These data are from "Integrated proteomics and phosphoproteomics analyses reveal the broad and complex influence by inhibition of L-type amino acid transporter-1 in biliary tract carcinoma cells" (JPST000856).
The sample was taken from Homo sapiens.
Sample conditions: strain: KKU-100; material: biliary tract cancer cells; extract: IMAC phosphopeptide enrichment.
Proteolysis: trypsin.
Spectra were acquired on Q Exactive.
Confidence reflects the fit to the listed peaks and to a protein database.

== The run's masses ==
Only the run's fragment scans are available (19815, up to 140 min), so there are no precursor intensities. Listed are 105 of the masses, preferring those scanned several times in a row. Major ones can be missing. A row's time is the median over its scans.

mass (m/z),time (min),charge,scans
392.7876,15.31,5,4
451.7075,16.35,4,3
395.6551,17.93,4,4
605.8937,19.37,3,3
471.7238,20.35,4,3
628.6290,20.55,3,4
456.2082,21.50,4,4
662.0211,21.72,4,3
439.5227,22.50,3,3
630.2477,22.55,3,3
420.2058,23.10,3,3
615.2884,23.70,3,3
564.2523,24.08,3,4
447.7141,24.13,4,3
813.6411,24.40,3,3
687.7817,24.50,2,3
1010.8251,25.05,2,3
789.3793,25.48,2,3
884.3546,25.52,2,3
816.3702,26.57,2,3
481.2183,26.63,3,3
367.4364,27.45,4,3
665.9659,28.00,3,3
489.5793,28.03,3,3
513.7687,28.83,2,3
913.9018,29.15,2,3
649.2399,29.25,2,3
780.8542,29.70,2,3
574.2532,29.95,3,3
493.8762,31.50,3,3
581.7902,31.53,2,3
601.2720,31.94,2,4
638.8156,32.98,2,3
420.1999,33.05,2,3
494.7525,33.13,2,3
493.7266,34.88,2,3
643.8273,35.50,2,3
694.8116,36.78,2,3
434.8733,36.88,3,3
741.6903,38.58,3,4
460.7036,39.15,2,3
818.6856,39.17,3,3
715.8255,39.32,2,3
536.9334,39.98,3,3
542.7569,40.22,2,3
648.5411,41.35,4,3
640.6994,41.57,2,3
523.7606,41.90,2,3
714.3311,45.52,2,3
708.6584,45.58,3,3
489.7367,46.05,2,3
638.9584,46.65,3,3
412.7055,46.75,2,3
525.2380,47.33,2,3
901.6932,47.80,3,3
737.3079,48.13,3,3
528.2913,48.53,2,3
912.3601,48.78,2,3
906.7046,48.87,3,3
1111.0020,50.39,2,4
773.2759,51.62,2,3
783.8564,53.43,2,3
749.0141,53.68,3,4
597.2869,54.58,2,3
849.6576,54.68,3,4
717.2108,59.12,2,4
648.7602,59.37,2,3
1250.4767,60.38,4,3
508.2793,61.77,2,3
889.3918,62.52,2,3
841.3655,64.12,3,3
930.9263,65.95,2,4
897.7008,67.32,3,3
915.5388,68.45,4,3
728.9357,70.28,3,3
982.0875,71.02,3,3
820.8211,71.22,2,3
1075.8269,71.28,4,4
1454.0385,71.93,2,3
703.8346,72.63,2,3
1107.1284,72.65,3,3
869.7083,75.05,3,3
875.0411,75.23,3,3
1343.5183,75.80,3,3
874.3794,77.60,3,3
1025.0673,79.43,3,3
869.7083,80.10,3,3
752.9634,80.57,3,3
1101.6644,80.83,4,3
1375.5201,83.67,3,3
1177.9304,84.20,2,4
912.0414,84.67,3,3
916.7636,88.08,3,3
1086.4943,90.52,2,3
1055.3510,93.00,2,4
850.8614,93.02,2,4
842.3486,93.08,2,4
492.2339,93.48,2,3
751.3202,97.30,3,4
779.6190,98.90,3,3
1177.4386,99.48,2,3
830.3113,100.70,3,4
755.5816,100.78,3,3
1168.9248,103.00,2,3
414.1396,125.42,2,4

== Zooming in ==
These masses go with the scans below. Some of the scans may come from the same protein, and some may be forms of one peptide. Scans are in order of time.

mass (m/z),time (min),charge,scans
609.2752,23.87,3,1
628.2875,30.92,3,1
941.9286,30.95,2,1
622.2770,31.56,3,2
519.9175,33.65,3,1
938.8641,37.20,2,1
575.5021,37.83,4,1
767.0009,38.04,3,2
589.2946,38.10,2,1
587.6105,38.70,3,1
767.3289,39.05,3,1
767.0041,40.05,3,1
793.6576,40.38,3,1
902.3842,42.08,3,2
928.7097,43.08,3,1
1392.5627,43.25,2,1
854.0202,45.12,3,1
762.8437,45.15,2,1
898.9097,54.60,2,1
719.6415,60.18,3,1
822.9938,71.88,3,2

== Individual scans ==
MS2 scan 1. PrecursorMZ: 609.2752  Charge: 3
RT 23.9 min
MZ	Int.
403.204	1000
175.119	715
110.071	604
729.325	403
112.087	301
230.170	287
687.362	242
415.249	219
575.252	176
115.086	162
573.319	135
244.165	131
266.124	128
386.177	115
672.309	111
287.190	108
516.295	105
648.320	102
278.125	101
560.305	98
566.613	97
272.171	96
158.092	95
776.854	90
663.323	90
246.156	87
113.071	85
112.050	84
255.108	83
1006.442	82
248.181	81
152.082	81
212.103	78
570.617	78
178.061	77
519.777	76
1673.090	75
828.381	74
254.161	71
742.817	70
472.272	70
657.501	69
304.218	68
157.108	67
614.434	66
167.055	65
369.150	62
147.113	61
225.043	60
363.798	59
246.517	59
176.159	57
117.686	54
Proposed peptides:
#1 [+229.1629]-GQTGNSS[+79.9663]RGPGDGGNR 50%
#2 [+229.1629]-GQTGNS[+79.9663]SRGPGDGGNR 50%
These differ only in where the modification sits.
Annotation (top candidate): {"y1": 175.119, "y4": 403.204, "y6": 575.252, "y7": 672.309, "y8": 729.325, "b1": 287.190, "b2": 415.249, "b3": 516.295, "b4": 573.319, "b5": 687.362, "y1-H2O": 157.108, "y1-NH3": 158.092, "y4-NH3": 386.177, "b12-H3PO4^2+": 663.323, "internal GPG": 212.103, "Imm-R-NH3": 112.087, "intact tag": 230.170}

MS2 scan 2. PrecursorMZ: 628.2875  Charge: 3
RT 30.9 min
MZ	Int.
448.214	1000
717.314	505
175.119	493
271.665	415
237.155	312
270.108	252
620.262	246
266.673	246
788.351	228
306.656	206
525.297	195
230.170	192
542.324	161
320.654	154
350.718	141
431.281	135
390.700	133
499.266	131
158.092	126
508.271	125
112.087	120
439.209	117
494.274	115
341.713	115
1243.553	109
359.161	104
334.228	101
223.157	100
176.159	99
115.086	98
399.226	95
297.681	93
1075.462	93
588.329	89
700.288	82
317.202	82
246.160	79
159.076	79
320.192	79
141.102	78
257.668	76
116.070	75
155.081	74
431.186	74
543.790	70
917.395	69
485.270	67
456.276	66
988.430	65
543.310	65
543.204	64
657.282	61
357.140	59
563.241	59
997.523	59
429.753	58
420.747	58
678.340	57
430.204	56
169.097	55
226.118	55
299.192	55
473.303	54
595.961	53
Proposed peptides:
#1 [+229.1629]-SRS[+79.9663]PASAEAPGDSGER 99%
Annotation: {"y1": 175.119, "y4": 448.214, "y5": 563.241, "y6": 620.262, "y7": 717.314, "y7^2+": 359.161, "y8": 788.351, "y9": 917.395, "y10": 988.430, "y11": 1075.462, "y13": 1243.553, "b1": 317.202, "b2": 473.303, "b2^2+": 237.155, "b3^2+": 320.654, "y1-NH3": 158.092, "y4-H2O": 430.204, "y4-NH3": 431.186, "y7-NH3": 700.288, "b2-NH3": 456.276, "b3-H3PO4": 542.324, "b3-H3PO4^2+": 271.665, "b4-H3PO4^2+": 320.192, "b6-H3PO4^2+": 399.226, "b6-H2O^2+": 439.209, "b8-H3PO4": 997.523, "b8-H3PO4^2+": 499.266, "internal PA-CO": 141.102, "internal PG": 155.081, "internal AS": 159.076, "internal PA": 169.097, "internal APG": 226.118, "internal PGD": 270.108, "internal PGDS": 357.140, "internal PGDSGE": 543.204, "Imm-R-NH3": 112.087, "intact tag": 230.170}

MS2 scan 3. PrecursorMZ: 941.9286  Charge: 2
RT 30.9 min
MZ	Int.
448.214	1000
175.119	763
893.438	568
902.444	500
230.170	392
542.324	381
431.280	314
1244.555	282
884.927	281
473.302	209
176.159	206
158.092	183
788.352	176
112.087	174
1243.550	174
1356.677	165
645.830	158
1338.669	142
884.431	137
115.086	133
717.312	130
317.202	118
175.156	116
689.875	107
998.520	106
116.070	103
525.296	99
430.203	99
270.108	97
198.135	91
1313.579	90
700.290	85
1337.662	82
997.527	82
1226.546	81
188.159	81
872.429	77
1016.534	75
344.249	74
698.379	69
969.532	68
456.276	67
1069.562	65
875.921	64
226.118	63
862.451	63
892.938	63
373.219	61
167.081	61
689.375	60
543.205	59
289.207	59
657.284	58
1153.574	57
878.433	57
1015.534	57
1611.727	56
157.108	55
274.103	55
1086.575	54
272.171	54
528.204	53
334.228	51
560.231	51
Same neutral mass as scan 2, at another charge and at about the same time. The peaks in common include that scan's b1, b2, y1, y4, y7, y8 and y13.
Proposed peptides:
#1 [+229.1629]-SRS[+79.9663]PASAEAPGDSGER 90%
Annotation: {"y1": 175.119, "y4": 448.214, "y7": 717.312, "y8": 788.352, "y13": 1243.550, "b1": 317.202, "b2": 473.302, "y1-H2O": 157.108, "y1-NH3": 158.092, "y4-H2O": 430.203, "y7-NH3": 700.290, "b2-NH3": 456.276, "b3-H3PO4": 542.324, "b8-H3PO4": 997.527, "b12-H3PO4": 1337.662, "a1": 289.207, "precursor-H3PO4^2+": 892.938, "internal APG": 226.118, "internal PGD": 270.108, "internal SGE": 274.103, "internal PGDSGE": 543.205, "Imm-R-NH3": 112.087, "intact tag": 230.170}

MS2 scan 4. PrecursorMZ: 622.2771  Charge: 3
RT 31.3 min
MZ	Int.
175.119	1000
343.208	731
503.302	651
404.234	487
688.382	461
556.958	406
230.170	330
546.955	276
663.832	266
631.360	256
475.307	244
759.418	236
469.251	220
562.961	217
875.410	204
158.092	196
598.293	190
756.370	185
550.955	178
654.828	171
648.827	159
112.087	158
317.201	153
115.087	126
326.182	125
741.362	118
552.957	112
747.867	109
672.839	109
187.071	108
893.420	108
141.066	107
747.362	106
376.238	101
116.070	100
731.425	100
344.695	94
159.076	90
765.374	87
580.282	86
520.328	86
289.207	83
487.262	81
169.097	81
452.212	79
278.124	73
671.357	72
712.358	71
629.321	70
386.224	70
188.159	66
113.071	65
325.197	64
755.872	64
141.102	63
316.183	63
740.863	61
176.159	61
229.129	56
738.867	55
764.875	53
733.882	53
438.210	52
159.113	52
Proposed peptides:
#1 [+229.1629]-SSVQGASS[+79.9663]REGS[+79.9663]PAR 55%
#2 [+229.1629]-SSVQGAS[+79.9663]SREGS[+79.9663]PAR 45%
These differ only in where the modification sits.
Annotation (top candidate): {"y1": 175.119, "y3": 343.208, "b1": 317.201, "b2": 404.234, "b3": 503.302, "b4": 631.360, "b5": 688.382, "b6": 759.418, "y1-NH3": 158.092, "y2-NH3": 229.129, "y3-H2O": 325.197, "y3-NH3": 326.182, "y5-H3PO4": 469.251, "y6-H3PO4": 598.293, "b2-H2O": 386.224, "b5-NH3": 671.357, "b11-H3PO4^2+": 629.321, "a1": 289.207, "a2": 376.238, "a3": 475.307, "a6": 731.425, "internal AS-H2O": 141.066, "internal PA-CO": 141.102, "internal AS": 159.076, "internal PA": 169.097, "internal EG": 187.071, "Imm-R-NH3": 112.087, "intact tag": 230.170}

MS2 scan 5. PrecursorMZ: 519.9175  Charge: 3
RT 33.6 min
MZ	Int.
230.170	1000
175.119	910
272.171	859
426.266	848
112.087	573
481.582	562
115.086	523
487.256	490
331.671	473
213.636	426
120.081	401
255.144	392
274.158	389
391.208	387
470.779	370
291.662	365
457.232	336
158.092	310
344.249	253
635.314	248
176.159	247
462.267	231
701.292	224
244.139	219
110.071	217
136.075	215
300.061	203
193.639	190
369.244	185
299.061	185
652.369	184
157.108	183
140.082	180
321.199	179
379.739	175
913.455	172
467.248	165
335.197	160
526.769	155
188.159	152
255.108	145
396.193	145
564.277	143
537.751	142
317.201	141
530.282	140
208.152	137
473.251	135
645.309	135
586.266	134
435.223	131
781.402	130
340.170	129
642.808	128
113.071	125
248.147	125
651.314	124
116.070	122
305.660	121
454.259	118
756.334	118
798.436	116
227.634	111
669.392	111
Proposed peptides:
#1 [+229.1629]-RGPEEDRFS[+79.9663]R 99%
Annotation: {"y1": 175.119, "b1^2+": 193.639, "b4": 669.392, "b4^2+": 335.197, "b5": 798.436, "b6": 913.455, "b6^2+": 457.232, "y1-H2O": 157.108, "y1-NH3": 158.092, "y2-H3PO4": 244.139, "y3-H3PO4": 391.208, "y4-H3PO4^2+": 274.158, "y5-H3PO4^2+": 331.671, "y6-H3PO4^2+": 396.193, "y9-H3PO4^2+": 537.751, "b2-NH3": 426.266, "b2-NH3^2+": 213.636, "b5-NH3": 781.402, "b7-NH3^2+": 526.769, "precursor-H3PO4^3+": 487.256, "Imm-R-NH3": 112.087, "Imm-F": 120.081, "intact tag": 230.170}

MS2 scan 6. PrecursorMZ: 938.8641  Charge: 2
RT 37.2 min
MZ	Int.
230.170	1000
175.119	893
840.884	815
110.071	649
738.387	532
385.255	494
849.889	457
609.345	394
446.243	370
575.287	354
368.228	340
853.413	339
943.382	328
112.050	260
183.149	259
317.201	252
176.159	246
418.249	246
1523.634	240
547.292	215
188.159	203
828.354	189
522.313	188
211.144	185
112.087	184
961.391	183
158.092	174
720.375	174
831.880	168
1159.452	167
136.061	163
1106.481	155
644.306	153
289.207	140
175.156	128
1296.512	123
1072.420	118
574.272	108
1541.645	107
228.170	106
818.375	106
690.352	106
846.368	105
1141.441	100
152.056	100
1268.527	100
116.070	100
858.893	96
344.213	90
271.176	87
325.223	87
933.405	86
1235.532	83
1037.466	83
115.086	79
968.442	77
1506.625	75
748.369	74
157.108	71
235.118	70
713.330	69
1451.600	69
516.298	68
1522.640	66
Proposed peptides:
#1 [+229.1629]-SEES[+79.9663]S[+79.9663]DDESHPLR 99%
Annotation: {"y1": 175.119, "y3": 385.255, "y4": 522.313, "y5": 609.345, "y6": 738.387, "y7": 853.413, "y8": 968.442, "b1": 317.201, "b2": 446.243, "b3": 575.287, "y1-H2O": 157.108, "y1-NH3": 158.092, "y2-NH3": 271.176, "y3-NH3": 368.228, "y6-H2O": 720.375, "y9-H3PO4": 1037.466, "b4-H3PO4": 644.306, "a1": 289.207, "a2": 418.249, "a3": 547.292, "internal PL-CO": 183.149, "internal PL": 211.144, "internal HP": 235.118, "Imm-H": 110.071, "Imm-R-NH3": 112.087, "intact tag": 230.170}

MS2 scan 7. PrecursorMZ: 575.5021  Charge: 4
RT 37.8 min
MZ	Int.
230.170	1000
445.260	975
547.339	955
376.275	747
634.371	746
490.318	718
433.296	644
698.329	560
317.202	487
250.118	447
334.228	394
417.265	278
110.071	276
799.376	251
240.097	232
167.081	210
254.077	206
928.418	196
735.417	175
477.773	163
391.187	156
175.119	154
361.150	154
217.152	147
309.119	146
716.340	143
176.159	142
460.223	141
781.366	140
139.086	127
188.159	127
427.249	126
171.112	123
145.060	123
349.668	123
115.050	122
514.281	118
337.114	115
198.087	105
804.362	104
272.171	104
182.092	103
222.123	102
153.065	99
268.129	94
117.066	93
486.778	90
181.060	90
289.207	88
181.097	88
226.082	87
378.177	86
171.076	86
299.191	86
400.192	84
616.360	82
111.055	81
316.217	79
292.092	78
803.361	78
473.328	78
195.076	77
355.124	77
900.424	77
Proposed peptides:
#1 [+229.1629]-SQS[+79.9663]SDTEQQS[+79.9663]PTSGGGK[+229.1629] 30%
#2 [+229.1629]-SQSS[+79.9663]DTEQQS[+79.9663]PTSGGGK[+229.1629] 30%
#3 [+229.1629]-SQS[+79.9663]SDT[+79.9663]EQQSPTSGGGK[+229.1629] 15%
#4 [+229.1629]-SQSS[+79.9663]DT[+79.9663]EQQSPTSGGGK[+229.1629] 15%
These differ only in where the modification sits.
Annotation (top candidate): {"y1": 376.275, "y2": 433.296, "y2^2+": 217.152, "y3": 490.318, "y4": 547.339, "y5": 634.371, "y6": 735.417, "b1": 317.202, "b2": 445.260, "y5-H2O": 616.360, "b2-H2O": 427.249, "b3-H3PO4": 514.281, "b5-H3PO4": 716.340, "a1": 289.207, "a2": 417.265, "internal GG": 115.050, "internal SG-CO": 117.066, "internal SG": 145.060, "intact tag": 230.170}

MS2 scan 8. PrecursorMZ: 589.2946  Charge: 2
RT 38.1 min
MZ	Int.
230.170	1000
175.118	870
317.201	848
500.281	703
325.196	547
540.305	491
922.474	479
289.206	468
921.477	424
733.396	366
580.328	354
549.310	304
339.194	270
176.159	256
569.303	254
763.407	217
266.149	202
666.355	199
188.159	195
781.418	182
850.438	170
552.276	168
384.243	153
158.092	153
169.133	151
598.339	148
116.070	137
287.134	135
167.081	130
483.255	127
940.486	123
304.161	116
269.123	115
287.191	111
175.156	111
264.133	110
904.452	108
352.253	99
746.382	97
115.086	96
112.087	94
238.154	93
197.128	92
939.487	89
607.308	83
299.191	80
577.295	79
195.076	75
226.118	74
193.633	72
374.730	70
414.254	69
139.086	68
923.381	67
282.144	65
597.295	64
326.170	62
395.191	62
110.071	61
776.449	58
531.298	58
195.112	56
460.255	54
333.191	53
Proposed peptides:
#1 [+229.1629]-SPPS[+79.9663]PVER 99%
Annotation: {"y1": 175.118, "y2": 304.161, "y4": 500.281, "b1": 317.201, "b2": 414.254, "y1-NH3": 158.092, "y2-NH3": 287.134, "y4-NH3": 483.255, "y5-H3PO4": 569.303, "y6-H3PO4": 666.355, "y7-H3PO4": 763.407, "b4-H3PO4": 580.328, "b6-H3PO4": 776.449, "a1": 289.206, "precursor-H3PO4^2+": 540.305, "internal PVE": 326.170, "Imm-R-NH3": 112.087, "intact tag": 230.170}

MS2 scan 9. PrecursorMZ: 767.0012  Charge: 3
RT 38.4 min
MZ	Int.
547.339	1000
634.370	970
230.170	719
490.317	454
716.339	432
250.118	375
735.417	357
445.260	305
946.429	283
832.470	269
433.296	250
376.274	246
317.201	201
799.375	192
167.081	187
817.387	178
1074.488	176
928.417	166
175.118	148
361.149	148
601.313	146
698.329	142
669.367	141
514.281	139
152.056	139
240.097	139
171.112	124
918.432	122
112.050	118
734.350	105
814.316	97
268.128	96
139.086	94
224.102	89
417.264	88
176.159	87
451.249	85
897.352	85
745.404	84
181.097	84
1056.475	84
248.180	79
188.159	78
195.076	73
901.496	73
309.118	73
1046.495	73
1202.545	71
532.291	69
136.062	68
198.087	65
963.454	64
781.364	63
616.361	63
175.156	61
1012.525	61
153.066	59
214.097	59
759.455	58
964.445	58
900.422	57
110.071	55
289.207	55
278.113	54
Proposed peptides:
#1 [+229.1629]-SQSS[+79.9663]DTEQQS[+79.9663]PTSGGGK[+229.1629] 85%
#2 [+229.1629]-SQS[+79.9663]SDTEQQS[+79.9663]PTSGGGK[+229.1629] 10%
#3 [+229.1629]-SQSSDT[+79.9663]EQQS[+79.9663]PTSGGGK[+229.1629] 5%
These differ only in where the modification sits.
Annotation (top candidate): {"y1": 376.274, "y2": 433.296, "y3": 490.317, "y4": 547.339, "y5": 634.370, "y6": 735.417, "y7": 832.470, "b1": 317.201, "b2": 445.260, "b3": 532.291, "b5": 814.316, "y5-H2O": 616.361, "y8-H3PO4": 901.496, "y8-H3PO4^2+": 451.249, "b3-H2O": 514.281, "b4-H3PO4": 601.313, "b5-H3PO4": 716.339, "b6-H3PO4": 817.387, "b6-H2O": 897.352, "b7-H3PO4": 946.429, "b8-H3PO4": 1074.488, "b9-H3PO4": 1202.545, "a1": 289.207, "a2": 417.264, "intact tag": 230.170}

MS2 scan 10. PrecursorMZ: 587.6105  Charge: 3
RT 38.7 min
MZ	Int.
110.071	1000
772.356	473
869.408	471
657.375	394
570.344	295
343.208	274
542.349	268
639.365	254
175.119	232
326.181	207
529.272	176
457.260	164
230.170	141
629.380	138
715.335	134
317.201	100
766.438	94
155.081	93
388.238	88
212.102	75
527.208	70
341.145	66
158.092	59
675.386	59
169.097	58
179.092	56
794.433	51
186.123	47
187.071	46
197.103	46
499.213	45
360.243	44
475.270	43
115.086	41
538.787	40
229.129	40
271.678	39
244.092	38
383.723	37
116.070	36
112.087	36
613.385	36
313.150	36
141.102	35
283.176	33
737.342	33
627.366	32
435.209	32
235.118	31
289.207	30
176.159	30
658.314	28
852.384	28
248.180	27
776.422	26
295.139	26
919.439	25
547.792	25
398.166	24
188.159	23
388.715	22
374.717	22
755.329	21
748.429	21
Proposed peptides:
#1 [+229.1629]-SASLS[+79.9663]HPGGEGEPAR 85%
#2 [+229.1629]-SAS[+79.9663]LSHPGGEGEPAR 15%
These differ only in where the modification sits.
Annotation (top candidate): {"y1": 175.119, "y3": 343.208, "y5": 529.272, "y6": 658.314, "y7": 715.335, "y8": 772.356, "y9": 869.408, "y9^2+": 435.209, "b1": 317.201, "b2": 388.238, "b3": 475.270, "y1-NH3": 158.092, "y2-NH3": 229.129, "y3-NH3": 326.181, "y8-NH3": 755.329, "y9-NH3": 852.384, "b3-H2O": 457.260, "b4-H2O": 570.344, "b5-H3PO4": 657.375, "b5-H2O": 737.342, "b6-H3PO4": 794.433, "a1": 289.207, "a2": 360.243, "internal PA-CO": 141.102, "internal PG": 155.081, "internal PA": 169.097, "internal GE": 187.071, "internal PGG": 212.102, "internal HP": 235.118, "internal GGE": 244.092, "internal PGGE": 341.145, "internal PGGEG": 398.166, "internal PGGEGE": 527.208, "Imm-H": 110.071, "Imm-R-NH3": 112.087, "intact tag": 230.170}

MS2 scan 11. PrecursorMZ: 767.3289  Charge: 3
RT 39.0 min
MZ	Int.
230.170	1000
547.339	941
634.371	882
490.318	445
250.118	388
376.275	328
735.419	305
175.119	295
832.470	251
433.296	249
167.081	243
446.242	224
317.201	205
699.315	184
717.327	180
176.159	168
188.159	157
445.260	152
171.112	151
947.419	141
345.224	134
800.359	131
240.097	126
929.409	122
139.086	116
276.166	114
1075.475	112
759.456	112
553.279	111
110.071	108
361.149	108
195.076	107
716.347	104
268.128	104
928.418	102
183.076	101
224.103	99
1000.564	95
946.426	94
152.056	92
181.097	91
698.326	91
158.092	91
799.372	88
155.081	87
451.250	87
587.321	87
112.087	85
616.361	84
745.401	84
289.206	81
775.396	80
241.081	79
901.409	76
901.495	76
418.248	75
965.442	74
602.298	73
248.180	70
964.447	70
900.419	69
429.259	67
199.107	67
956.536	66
Proposed peptides:
#1 [+229.1629]-SQSSDT[+79.9663]EQQS[+79.9663]PTSGGGK[+229.1629] isolated at M+1 50%
#2 [+229.1629]-SQSS[+79.9663]DTEQQS[+79.9663]PTSGGGK[+229.1629] isolated at M+1 25%
#3 [+229.1629]-SQS[+79.9663]SDTEQQS[+79.9663]PTSGGGK[+229.1629] isolated at M+1 15%
These differ only in where the modification sits.
Annotation (top candidate): {"y1": 376.275, "y2": 433.296, "y3": 490.318, "y4": 547.339, "y5": 634.371, "y6": 735.419, "y7": 832.470, "b1": 317.201, "b2": 445.260, "y5-H2O": 616.361, "y8-H3PO4": 901.495, "y8-H3PO4^2+": 451.250, "b4-NH3": 602.298, "b5-NH3": 717.327, "b7-H3PO4": 946.426, "a1": 289.206, "internal PT-CO": 171.112, "internal PT-H2O": 181.097, "internal PT": 199.107, "intact tag": 230.170}

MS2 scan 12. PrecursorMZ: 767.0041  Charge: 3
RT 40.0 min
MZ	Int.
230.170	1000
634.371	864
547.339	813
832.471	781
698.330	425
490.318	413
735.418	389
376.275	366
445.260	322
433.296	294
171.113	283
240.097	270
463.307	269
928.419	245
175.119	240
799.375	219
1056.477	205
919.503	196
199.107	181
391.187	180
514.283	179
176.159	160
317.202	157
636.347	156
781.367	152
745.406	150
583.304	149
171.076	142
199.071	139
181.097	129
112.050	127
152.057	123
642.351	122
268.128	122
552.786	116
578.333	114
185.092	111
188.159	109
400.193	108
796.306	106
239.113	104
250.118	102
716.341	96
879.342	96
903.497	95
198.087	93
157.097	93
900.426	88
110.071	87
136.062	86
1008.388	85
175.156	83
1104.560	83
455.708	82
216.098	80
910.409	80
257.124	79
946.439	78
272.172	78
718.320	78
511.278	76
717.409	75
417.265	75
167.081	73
Same precursor as scan 9, but 2 min later. A modification may sit on another residue here, which would move the fragments between the two sites. Shared peaks include that scan's b2, y1, y2, y3, y4, y5, y6 and y7.
Proposed peptides:
#1 [+229.1629]-SQS[+79.9663]SDT[+79.9663]EQQSPTSGGGK[+229.1629] 65%
#2 [+229.1629]-SQSS[+79.9663]DT[+79.9663]EQQSPTSGGGK[+229.1629] 15%
#3 [+229.1629]-SQS[+79.9663]SDTEQQS[+79.9663]PTSGGGK[+229.1629] 10%
These differ only in where the modification sits.
Annotation (top candidate): {"y1": 376.275, "y2": 433.296, "y3": 490.318, "y4": 547.339, "y5": 634.371, "y6": 735.418, "y7": 832.471, "y8": 919.503, "b1": 317.202, "b2": 445.260, "y6-H2O": 717.409, "b3-H3PO4": 514.283, "b5-H3PO4": 716.341, "b5-H2O": 796.306, "a2": 417.265, "internal SP-CO": 157.097, "internal SP-H2O": 167.081, "internal PT-CO": 171.113, "internal PT-H2O": 181.097, "internal SP": 185.092, "internal QS-H2O": 198.087, "internal PT": 199.107, "internal QS": 216.098, "internal QQ": 257.124, "intact tag": 230.170}

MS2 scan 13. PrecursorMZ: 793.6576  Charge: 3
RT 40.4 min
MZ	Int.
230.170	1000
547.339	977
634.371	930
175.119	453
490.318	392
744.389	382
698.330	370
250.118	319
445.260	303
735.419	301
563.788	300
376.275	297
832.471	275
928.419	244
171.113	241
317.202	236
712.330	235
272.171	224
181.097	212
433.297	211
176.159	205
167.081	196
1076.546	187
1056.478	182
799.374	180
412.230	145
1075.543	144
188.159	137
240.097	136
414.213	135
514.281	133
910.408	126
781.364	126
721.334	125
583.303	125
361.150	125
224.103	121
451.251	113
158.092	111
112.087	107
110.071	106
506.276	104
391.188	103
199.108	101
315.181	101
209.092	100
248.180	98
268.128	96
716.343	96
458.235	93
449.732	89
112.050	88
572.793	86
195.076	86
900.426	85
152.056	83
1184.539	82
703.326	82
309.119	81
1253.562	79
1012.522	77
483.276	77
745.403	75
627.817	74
Relative to scan 9, this peptide measures about 79.97 Da heavier. Recurring here: scan 9's b2, y1, y2, y3, y4, y5, y6 and y7.
Proposed peptides:
#1 [+229.1629]-SQS[+79.9663]SDT[+79.9663]EQQS[+79.9663]PTSGGGK[+229.1629] 70%
#2 [+229.1629]-SQSS[+79.9663]DT[+79.9663]EQQS[+79.9663]PTSGGGK[+229.1629] 25%
These differ only in where the modification sits.
Annotation (top candidate): {"y1": 376.275, "y2": 433.297, "y3": 490.318, "y4": 547.339, "y5": 634.371, "y6": 735.419, "y7": 832.471, "b1": 317.202, "b2": 445.260, "y8-H3PO4^2+": 451.251, "b3-H3PO4": 514.281, "b5-H3PO4": 716.343, "intact tag": 230.170}

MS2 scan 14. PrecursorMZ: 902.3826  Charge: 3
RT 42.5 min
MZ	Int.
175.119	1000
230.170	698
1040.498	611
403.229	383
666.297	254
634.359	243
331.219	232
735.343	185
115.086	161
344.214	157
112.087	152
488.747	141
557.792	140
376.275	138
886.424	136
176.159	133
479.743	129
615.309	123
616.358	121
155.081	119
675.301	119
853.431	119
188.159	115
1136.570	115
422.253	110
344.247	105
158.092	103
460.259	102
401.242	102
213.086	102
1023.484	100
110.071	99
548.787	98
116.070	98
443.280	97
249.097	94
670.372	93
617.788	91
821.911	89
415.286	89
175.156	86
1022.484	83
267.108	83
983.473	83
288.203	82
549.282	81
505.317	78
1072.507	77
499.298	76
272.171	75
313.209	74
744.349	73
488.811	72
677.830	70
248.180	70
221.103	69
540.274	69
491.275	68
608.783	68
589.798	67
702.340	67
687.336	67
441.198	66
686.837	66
Proposed peptides:
#1 [+229.1629]-RTEARS[+79.9663]S[+79.9663]DEEN[+0.9840]GPPSSPDLDR 85%
Annotation: {"y1": 175.119, "y3": 403.229, "y5": 615.309, "y6": 702.340, "y8": 886.424, "y9": 983.473, "y10": 1040.498, "b3": 616.358, "b5^2+": 422.253, "y1-NH3": 158.092, "y10-H2O": 1022.484, "b4-NH3": 670.372, "internal PDLD": 441.198, "Imm-R-NH3": 112.087, "intact tag": 230.170, "y10-H2O isotope": 1023.484}

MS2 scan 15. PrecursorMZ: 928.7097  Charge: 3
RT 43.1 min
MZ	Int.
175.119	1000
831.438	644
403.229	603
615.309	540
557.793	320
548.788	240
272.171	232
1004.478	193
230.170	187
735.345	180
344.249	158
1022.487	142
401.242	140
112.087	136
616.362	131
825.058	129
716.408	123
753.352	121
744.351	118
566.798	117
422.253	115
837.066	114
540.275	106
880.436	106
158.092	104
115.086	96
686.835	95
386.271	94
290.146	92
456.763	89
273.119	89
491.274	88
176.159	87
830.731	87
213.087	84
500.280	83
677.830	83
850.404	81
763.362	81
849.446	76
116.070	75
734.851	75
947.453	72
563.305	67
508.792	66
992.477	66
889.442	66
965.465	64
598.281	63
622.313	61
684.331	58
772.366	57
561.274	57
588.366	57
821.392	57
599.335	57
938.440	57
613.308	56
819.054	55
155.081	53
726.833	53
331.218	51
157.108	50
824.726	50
Compared with scan 14, the neutral mass is about 78.98 Da heavier. Shared peaks include that scan's b3, b5^2+, y1, y3 and y5.
Proposed peptides:
#1 [+229.1629]-RTEARS[+79.9663]SDEENGPPS[+79.9663]S[+79.9663]PDLDR 75%
#2 [+229.1629]-RTEARSS[+79.9663]DEENGPPS[+79.9663]S[+79.9663]PDLDR 20%
These differ only in where the modification sits.
Annotation (top candidate): {"y1": 175.119, "y2": 290.146, "y3": 403.229, "y5": 615.309, "b1": 386.271, "b3": 616.362, "b5^2+": 422.253, "y1-H2O": 157.108, "y1-NH3": 158.092, "y2-NH3": 273.119, "y5-NH3": 598.281, "y6-H3PO4": 684.331, "b3-NH3": 599.335, "b6-H3PO4^2+": 456.763, "b7-H3PO4^2+": 500.280, "b8-H3PO4^2+": 557.793, "b9-H3PO4^2+": 622.313, "b10-H3PO4^2+": 686.835, "b12-H3PO4^2+": 772.366, "a3": 588.366, "internal GP": 155.081, "internal PD": 213.087, "Imm-R-NH3": 112.087, "intact tag": 230.170}

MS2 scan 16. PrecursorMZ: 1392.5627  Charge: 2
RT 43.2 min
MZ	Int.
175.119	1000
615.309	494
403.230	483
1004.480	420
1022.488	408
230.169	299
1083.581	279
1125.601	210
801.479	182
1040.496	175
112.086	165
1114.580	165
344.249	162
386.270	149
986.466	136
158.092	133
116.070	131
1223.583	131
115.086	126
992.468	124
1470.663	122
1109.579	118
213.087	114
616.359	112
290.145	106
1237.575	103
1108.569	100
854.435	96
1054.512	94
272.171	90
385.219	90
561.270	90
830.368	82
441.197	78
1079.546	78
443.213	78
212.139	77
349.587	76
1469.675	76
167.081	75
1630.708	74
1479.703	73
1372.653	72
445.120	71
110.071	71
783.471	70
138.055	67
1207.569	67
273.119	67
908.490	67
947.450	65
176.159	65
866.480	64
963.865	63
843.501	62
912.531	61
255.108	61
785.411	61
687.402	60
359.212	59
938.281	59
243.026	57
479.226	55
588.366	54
Proposed peptides:
#1 [+229.1629]-RTEARSS[+79.9663]DEENGPPS[+79.9663]S[+79.9663]PDLDR 45%
#2 [+229.1629]-RTEARS[+79.9663]SDEENGPPS[+79.9663]S[+79.9663]PDLDR 40%
These differ only in where the modification sits.
Annotation (top candidate): {"y1": 175.119, "y2": 290.145, "y3": 403.230, "y5": 615.309, "b1": 386.270, "b3": 616.359, "b4": 687.402, "b5": 843.501, "b10": 1470.663, "y1-NH3": 158.092, "y2-NH3": 273.119, "y3-H2O": 385.219, "b6-H2O": 912.531, "b8-H3PO4": 1114.580, "b10-H3PO4": 1372.653, "a3": 588.366, "internal PDLD": 441.197, "Imm-R-NH3": 112.086, "intact tag": 230.169}

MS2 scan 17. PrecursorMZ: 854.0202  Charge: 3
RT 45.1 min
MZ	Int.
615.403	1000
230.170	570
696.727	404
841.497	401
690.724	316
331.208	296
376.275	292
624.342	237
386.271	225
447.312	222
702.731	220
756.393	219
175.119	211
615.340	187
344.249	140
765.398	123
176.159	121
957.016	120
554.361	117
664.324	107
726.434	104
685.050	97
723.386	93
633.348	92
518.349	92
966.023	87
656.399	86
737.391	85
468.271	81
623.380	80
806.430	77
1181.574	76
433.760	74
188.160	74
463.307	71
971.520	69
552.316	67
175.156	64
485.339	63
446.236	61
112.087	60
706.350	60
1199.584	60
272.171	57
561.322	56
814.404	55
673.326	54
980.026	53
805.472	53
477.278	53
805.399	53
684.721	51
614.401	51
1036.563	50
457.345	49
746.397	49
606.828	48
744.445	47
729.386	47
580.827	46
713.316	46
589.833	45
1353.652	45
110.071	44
Proposed peptides: not identified

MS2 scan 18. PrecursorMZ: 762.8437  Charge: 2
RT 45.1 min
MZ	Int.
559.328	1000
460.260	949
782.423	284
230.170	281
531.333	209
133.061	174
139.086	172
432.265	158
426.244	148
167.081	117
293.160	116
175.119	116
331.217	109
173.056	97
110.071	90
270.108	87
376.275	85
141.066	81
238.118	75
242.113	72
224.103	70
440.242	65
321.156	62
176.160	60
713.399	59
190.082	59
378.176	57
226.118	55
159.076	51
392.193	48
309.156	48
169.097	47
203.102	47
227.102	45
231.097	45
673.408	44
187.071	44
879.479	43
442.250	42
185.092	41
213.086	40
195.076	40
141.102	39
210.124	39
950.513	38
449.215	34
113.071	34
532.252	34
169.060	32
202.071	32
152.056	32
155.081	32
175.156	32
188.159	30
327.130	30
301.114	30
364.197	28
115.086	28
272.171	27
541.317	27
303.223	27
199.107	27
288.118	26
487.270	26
Proposed peptides:
#1 [+229.1629]-TEVPGS[+79.9663]PAGTEGN 98%
Annotation: {"y1": 133.061, "y2": 190.082, "b1": 331.217, "b2": 460.260, "b3": 559.328, "b5": 713.399, "y2-NH3": 173.056, "y3-H2O": 301.114, "b2-H2O": 442.250, "b3-H2O": 541.317, "b6-H3PO4": 782.423, "b7-H3PO4": 879.479, "b8-H3PO4": 950.513, "a1": 303.223, "a2": 432.265, "a3": 531.333, "internal GT-H2O": 141.066, "internal PA-CO": 141.102, "internal PG": 155.081, "internal GT": 159.076, "internal EG-H2O": 169.060, "internal PA": 169.097, "internal EG": 187.071, "internal TE-CO": 203.102, "internal TE-H2O": 213.086, "internal PAG": 226.118, "internal TE": 231.097, "internal GTE-H2O": 270.108, "internal GTE": 288.118, "intact tag": 230.170}

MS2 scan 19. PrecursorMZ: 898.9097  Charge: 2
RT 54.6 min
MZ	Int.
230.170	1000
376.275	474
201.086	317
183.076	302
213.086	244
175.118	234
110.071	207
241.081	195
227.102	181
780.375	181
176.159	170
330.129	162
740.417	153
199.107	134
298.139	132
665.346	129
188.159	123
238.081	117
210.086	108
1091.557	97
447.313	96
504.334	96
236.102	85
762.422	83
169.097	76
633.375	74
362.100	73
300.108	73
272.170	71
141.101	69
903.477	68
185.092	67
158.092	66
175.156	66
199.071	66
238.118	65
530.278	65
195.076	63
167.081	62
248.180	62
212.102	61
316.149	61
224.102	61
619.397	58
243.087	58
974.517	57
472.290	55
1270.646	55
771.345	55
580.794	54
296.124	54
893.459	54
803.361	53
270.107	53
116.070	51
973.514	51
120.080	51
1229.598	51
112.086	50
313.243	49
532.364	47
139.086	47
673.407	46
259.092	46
Proposed peptides:
#1 [+42.0106]-SAEVPEAAS[+79.9663]AEEQK[+229.1629] 99%
Annotation: {"y1": 376.275, "y2": 504.334, "y3": 633.375, "y4": 762.422, "b2": 201.086, "b3": 330.129, "y7-H3PO4": 973.514, "y10-H3PO4": 1270.646, "b2-H2O": 183.076, "internal PEA": 298.139, "intact tag": 230.170, "y7-H3PO4 isotope": 974.517}

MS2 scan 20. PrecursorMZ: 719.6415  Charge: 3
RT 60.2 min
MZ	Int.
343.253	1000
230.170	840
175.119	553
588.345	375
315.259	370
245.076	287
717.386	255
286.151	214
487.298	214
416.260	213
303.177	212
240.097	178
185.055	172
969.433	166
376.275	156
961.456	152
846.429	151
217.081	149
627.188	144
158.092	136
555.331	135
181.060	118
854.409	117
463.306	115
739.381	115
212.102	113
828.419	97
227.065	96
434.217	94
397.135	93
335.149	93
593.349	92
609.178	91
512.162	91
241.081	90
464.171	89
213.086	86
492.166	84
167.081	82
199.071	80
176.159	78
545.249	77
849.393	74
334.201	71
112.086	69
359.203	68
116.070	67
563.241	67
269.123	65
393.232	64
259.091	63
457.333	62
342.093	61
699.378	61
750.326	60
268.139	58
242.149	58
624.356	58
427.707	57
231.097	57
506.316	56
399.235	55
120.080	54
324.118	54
Proposed peptides:
#1 [+229.1629]-LPDS[+79.9663]DDDEDEETAIQR 99%
Annotation: {"y1": 175.119, "y2": 303.177, "y3": 416.260, "y4": 487.298, "y5": 588.345, "y6": 717.386, "y7": 846.429, "y8": 961.456, "b1": 343.253, "b3": 555.331, "y1-NH3": 158.092, "y2-NH3": 286.151, "y3-NH3": 399.235, "y6-H2O": 699.378, "y7-H2O": 828.419, "b4-H3PO4": 624.356, "b5-H3PO4": 739.381, "b6-H3PO4": 854.409, "b7-H3PO4": 969.433, "a1": 315.259, "internal PD": 213.086, "internal DE-CO": 217.081, "internal DE-H2O": 227.065, "internal ET": 231.097, "internal EE-H2O": 241.081, "internal IQ": 242.149, "internal DE": 245.076, "internal EE": 259.091, "Imm-R-NH3": 112.086, "intact tag": 230.170}

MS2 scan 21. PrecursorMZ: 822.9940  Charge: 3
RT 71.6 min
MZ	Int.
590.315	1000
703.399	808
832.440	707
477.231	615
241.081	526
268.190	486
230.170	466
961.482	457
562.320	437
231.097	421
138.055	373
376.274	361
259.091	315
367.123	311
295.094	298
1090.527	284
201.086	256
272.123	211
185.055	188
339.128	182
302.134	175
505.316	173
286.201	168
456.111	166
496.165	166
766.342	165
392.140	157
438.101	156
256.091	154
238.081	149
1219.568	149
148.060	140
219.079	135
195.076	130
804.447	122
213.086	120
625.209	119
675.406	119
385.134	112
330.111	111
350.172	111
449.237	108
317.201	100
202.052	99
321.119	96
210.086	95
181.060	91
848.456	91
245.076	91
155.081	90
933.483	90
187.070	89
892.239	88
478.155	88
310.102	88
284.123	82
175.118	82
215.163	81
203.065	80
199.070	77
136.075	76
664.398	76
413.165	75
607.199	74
Proposed peptides:
#1 [+229.1629]-SC[+57.0215]LLEEEEES[+79.9663]GEEAAEAM[+15.9949]E 99%
Annotation: {"y1": 148.060, "y2": 295.094, "b1": 317.201, "b2": 477.231, "b3": 590.315, "b4": 703.399, "b5": 832.440, "b6": 961.482, "b7": 1090.527, "b8": 1219.568, "y2-CH4SO": 231.097, "y3-CH4SO": 302.134, "a2": 449.237, "a3": 562.320, "a4": 675.406, "a5": 804.447, "a6": 933.483, "internal EAA": 272.123, "intact tag": 230.170}

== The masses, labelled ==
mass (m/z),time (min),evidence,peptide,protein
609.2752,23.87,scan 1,[+229.1629]-GQTGNSS[+79.9663]RGPGDGGNR (site uncertain),EIF4B
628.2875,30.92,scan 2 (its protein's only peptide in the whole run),[+229.1629]-SRS[+79.9663]PASAEAPGDSGER,ZNF511 (rests on one peptide)
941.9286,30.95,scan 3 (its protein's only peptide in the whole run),[+229.1629]-SRS[+79.9663]PASAEAPGDSGER,ZNF511 (rests on one peptide)
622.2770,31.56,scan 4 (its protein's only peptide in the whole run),[+229.1629]-SSVQGASS[+79.9663]REGS[+79.9663]PAR (site uncertain),BAG3 (rests on one peptide)
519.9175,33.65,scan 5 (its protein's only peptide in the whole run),[+229.1629]-RGPEEDRFS[+79.9663]R,EIF3A (rests on one peptide)
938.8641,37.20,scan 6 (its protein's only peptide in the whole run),[+229.1629]-SEES[+79.9663]S[+79.9663]DDESHPLR,EXO1 (rests on one peptide)
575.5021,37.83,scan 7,[+229.1629]-SQS[+79.9663]SDTEQQS[+79.9663]PTSGGGK[+229.1629] (site uncertain),EIF4B
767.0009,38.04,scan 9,[+229.1629]-SQSS[+79.9663]DTEQQS[+79.9663]PTSGGGK[+229.1629] (site uncertain),EIF4B
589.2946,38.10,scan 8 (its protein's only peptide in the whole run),[+229.1629]-SPPS[+79.9663]PVER,AKAP12 (rests on one peptide)
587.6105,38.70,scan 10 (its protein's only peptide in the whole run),[+229.1629]-SASLS[+79.9663]HPGGEGEPAR (site uncertain),SHROOM1 (rests on one peptide)
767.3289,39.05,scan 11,[+229.1629]-SQSSDT[+79.9663]EQQS[+79.9663]PTSGGGK[+229.1629] isolated at M+1 (site uncertain),EIF4B
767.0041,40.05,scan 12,[+229.1629]-SQS[+79.9663]SDT[+79.9663]EQQSPTSGGGK[+229.1629] (site uncertain),EIF4B
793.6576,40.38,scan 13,[+229.1629]-SQS[+79.9663]SDT[+79.9663]EQQS[+79.9663]PTSGGGK[+229.1629] (site uncertain),EIF4B
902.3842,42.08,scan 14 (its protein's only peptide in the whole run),[+229.1629]-RTEARS[+79.9663]S[+79.9663]DEEN[+0.9840]GPPSSPDLDR,AKT1S1 (rests on one peptide)
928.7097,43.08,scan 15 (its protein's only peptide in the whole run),[+229.1629]-RTEARS[+79.9663]SDEENGPPS[+79.9663]S[+79.9663]PDLDR (site uncertain),AKT1S1 (rests on one peptide)
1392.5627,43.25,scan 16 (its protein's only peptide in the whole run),[+229.1629]-RTEARSS[+79.9663]DEENGPPS[+79.9663]S[+79.9663]PDLDR (site uncertain),AKT1S1 (rests on one peptide)
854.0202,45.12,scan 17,unknown,-
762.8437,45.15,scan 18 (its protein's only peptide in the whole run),[+229.1629]-TEVPGS[+79.9663]PAGTEGN,LRRFIP1 (rests on one peptide)
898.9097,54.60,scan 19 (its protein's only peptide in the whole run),[+42.0106]-SAEVPEAAS[+79.9663]AEEQK[+229.1629],ARPP19 (rests on one peptide)
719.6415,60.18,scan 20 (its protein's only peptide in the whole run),[+229.1629]-LPDS[+79.9663]DDDEDEETAIQR,ZFYVE19 (rests on one peptide)
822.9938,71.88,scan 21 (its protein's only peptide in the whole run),[+229.1629]-SC[+57.0215]LLEEEEES[+79.9663]GEEAAEAM[+15.9949]E,POP5 (rests on one peptide)

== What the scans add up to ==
- Scans 1, 7, 9, 11, 12 and 13: 2 peptides of Eukaryotic translation initiation factor 4B (EIF4B, P23588). These scans cover residues 495-511 and 538-553 of its 611 residues.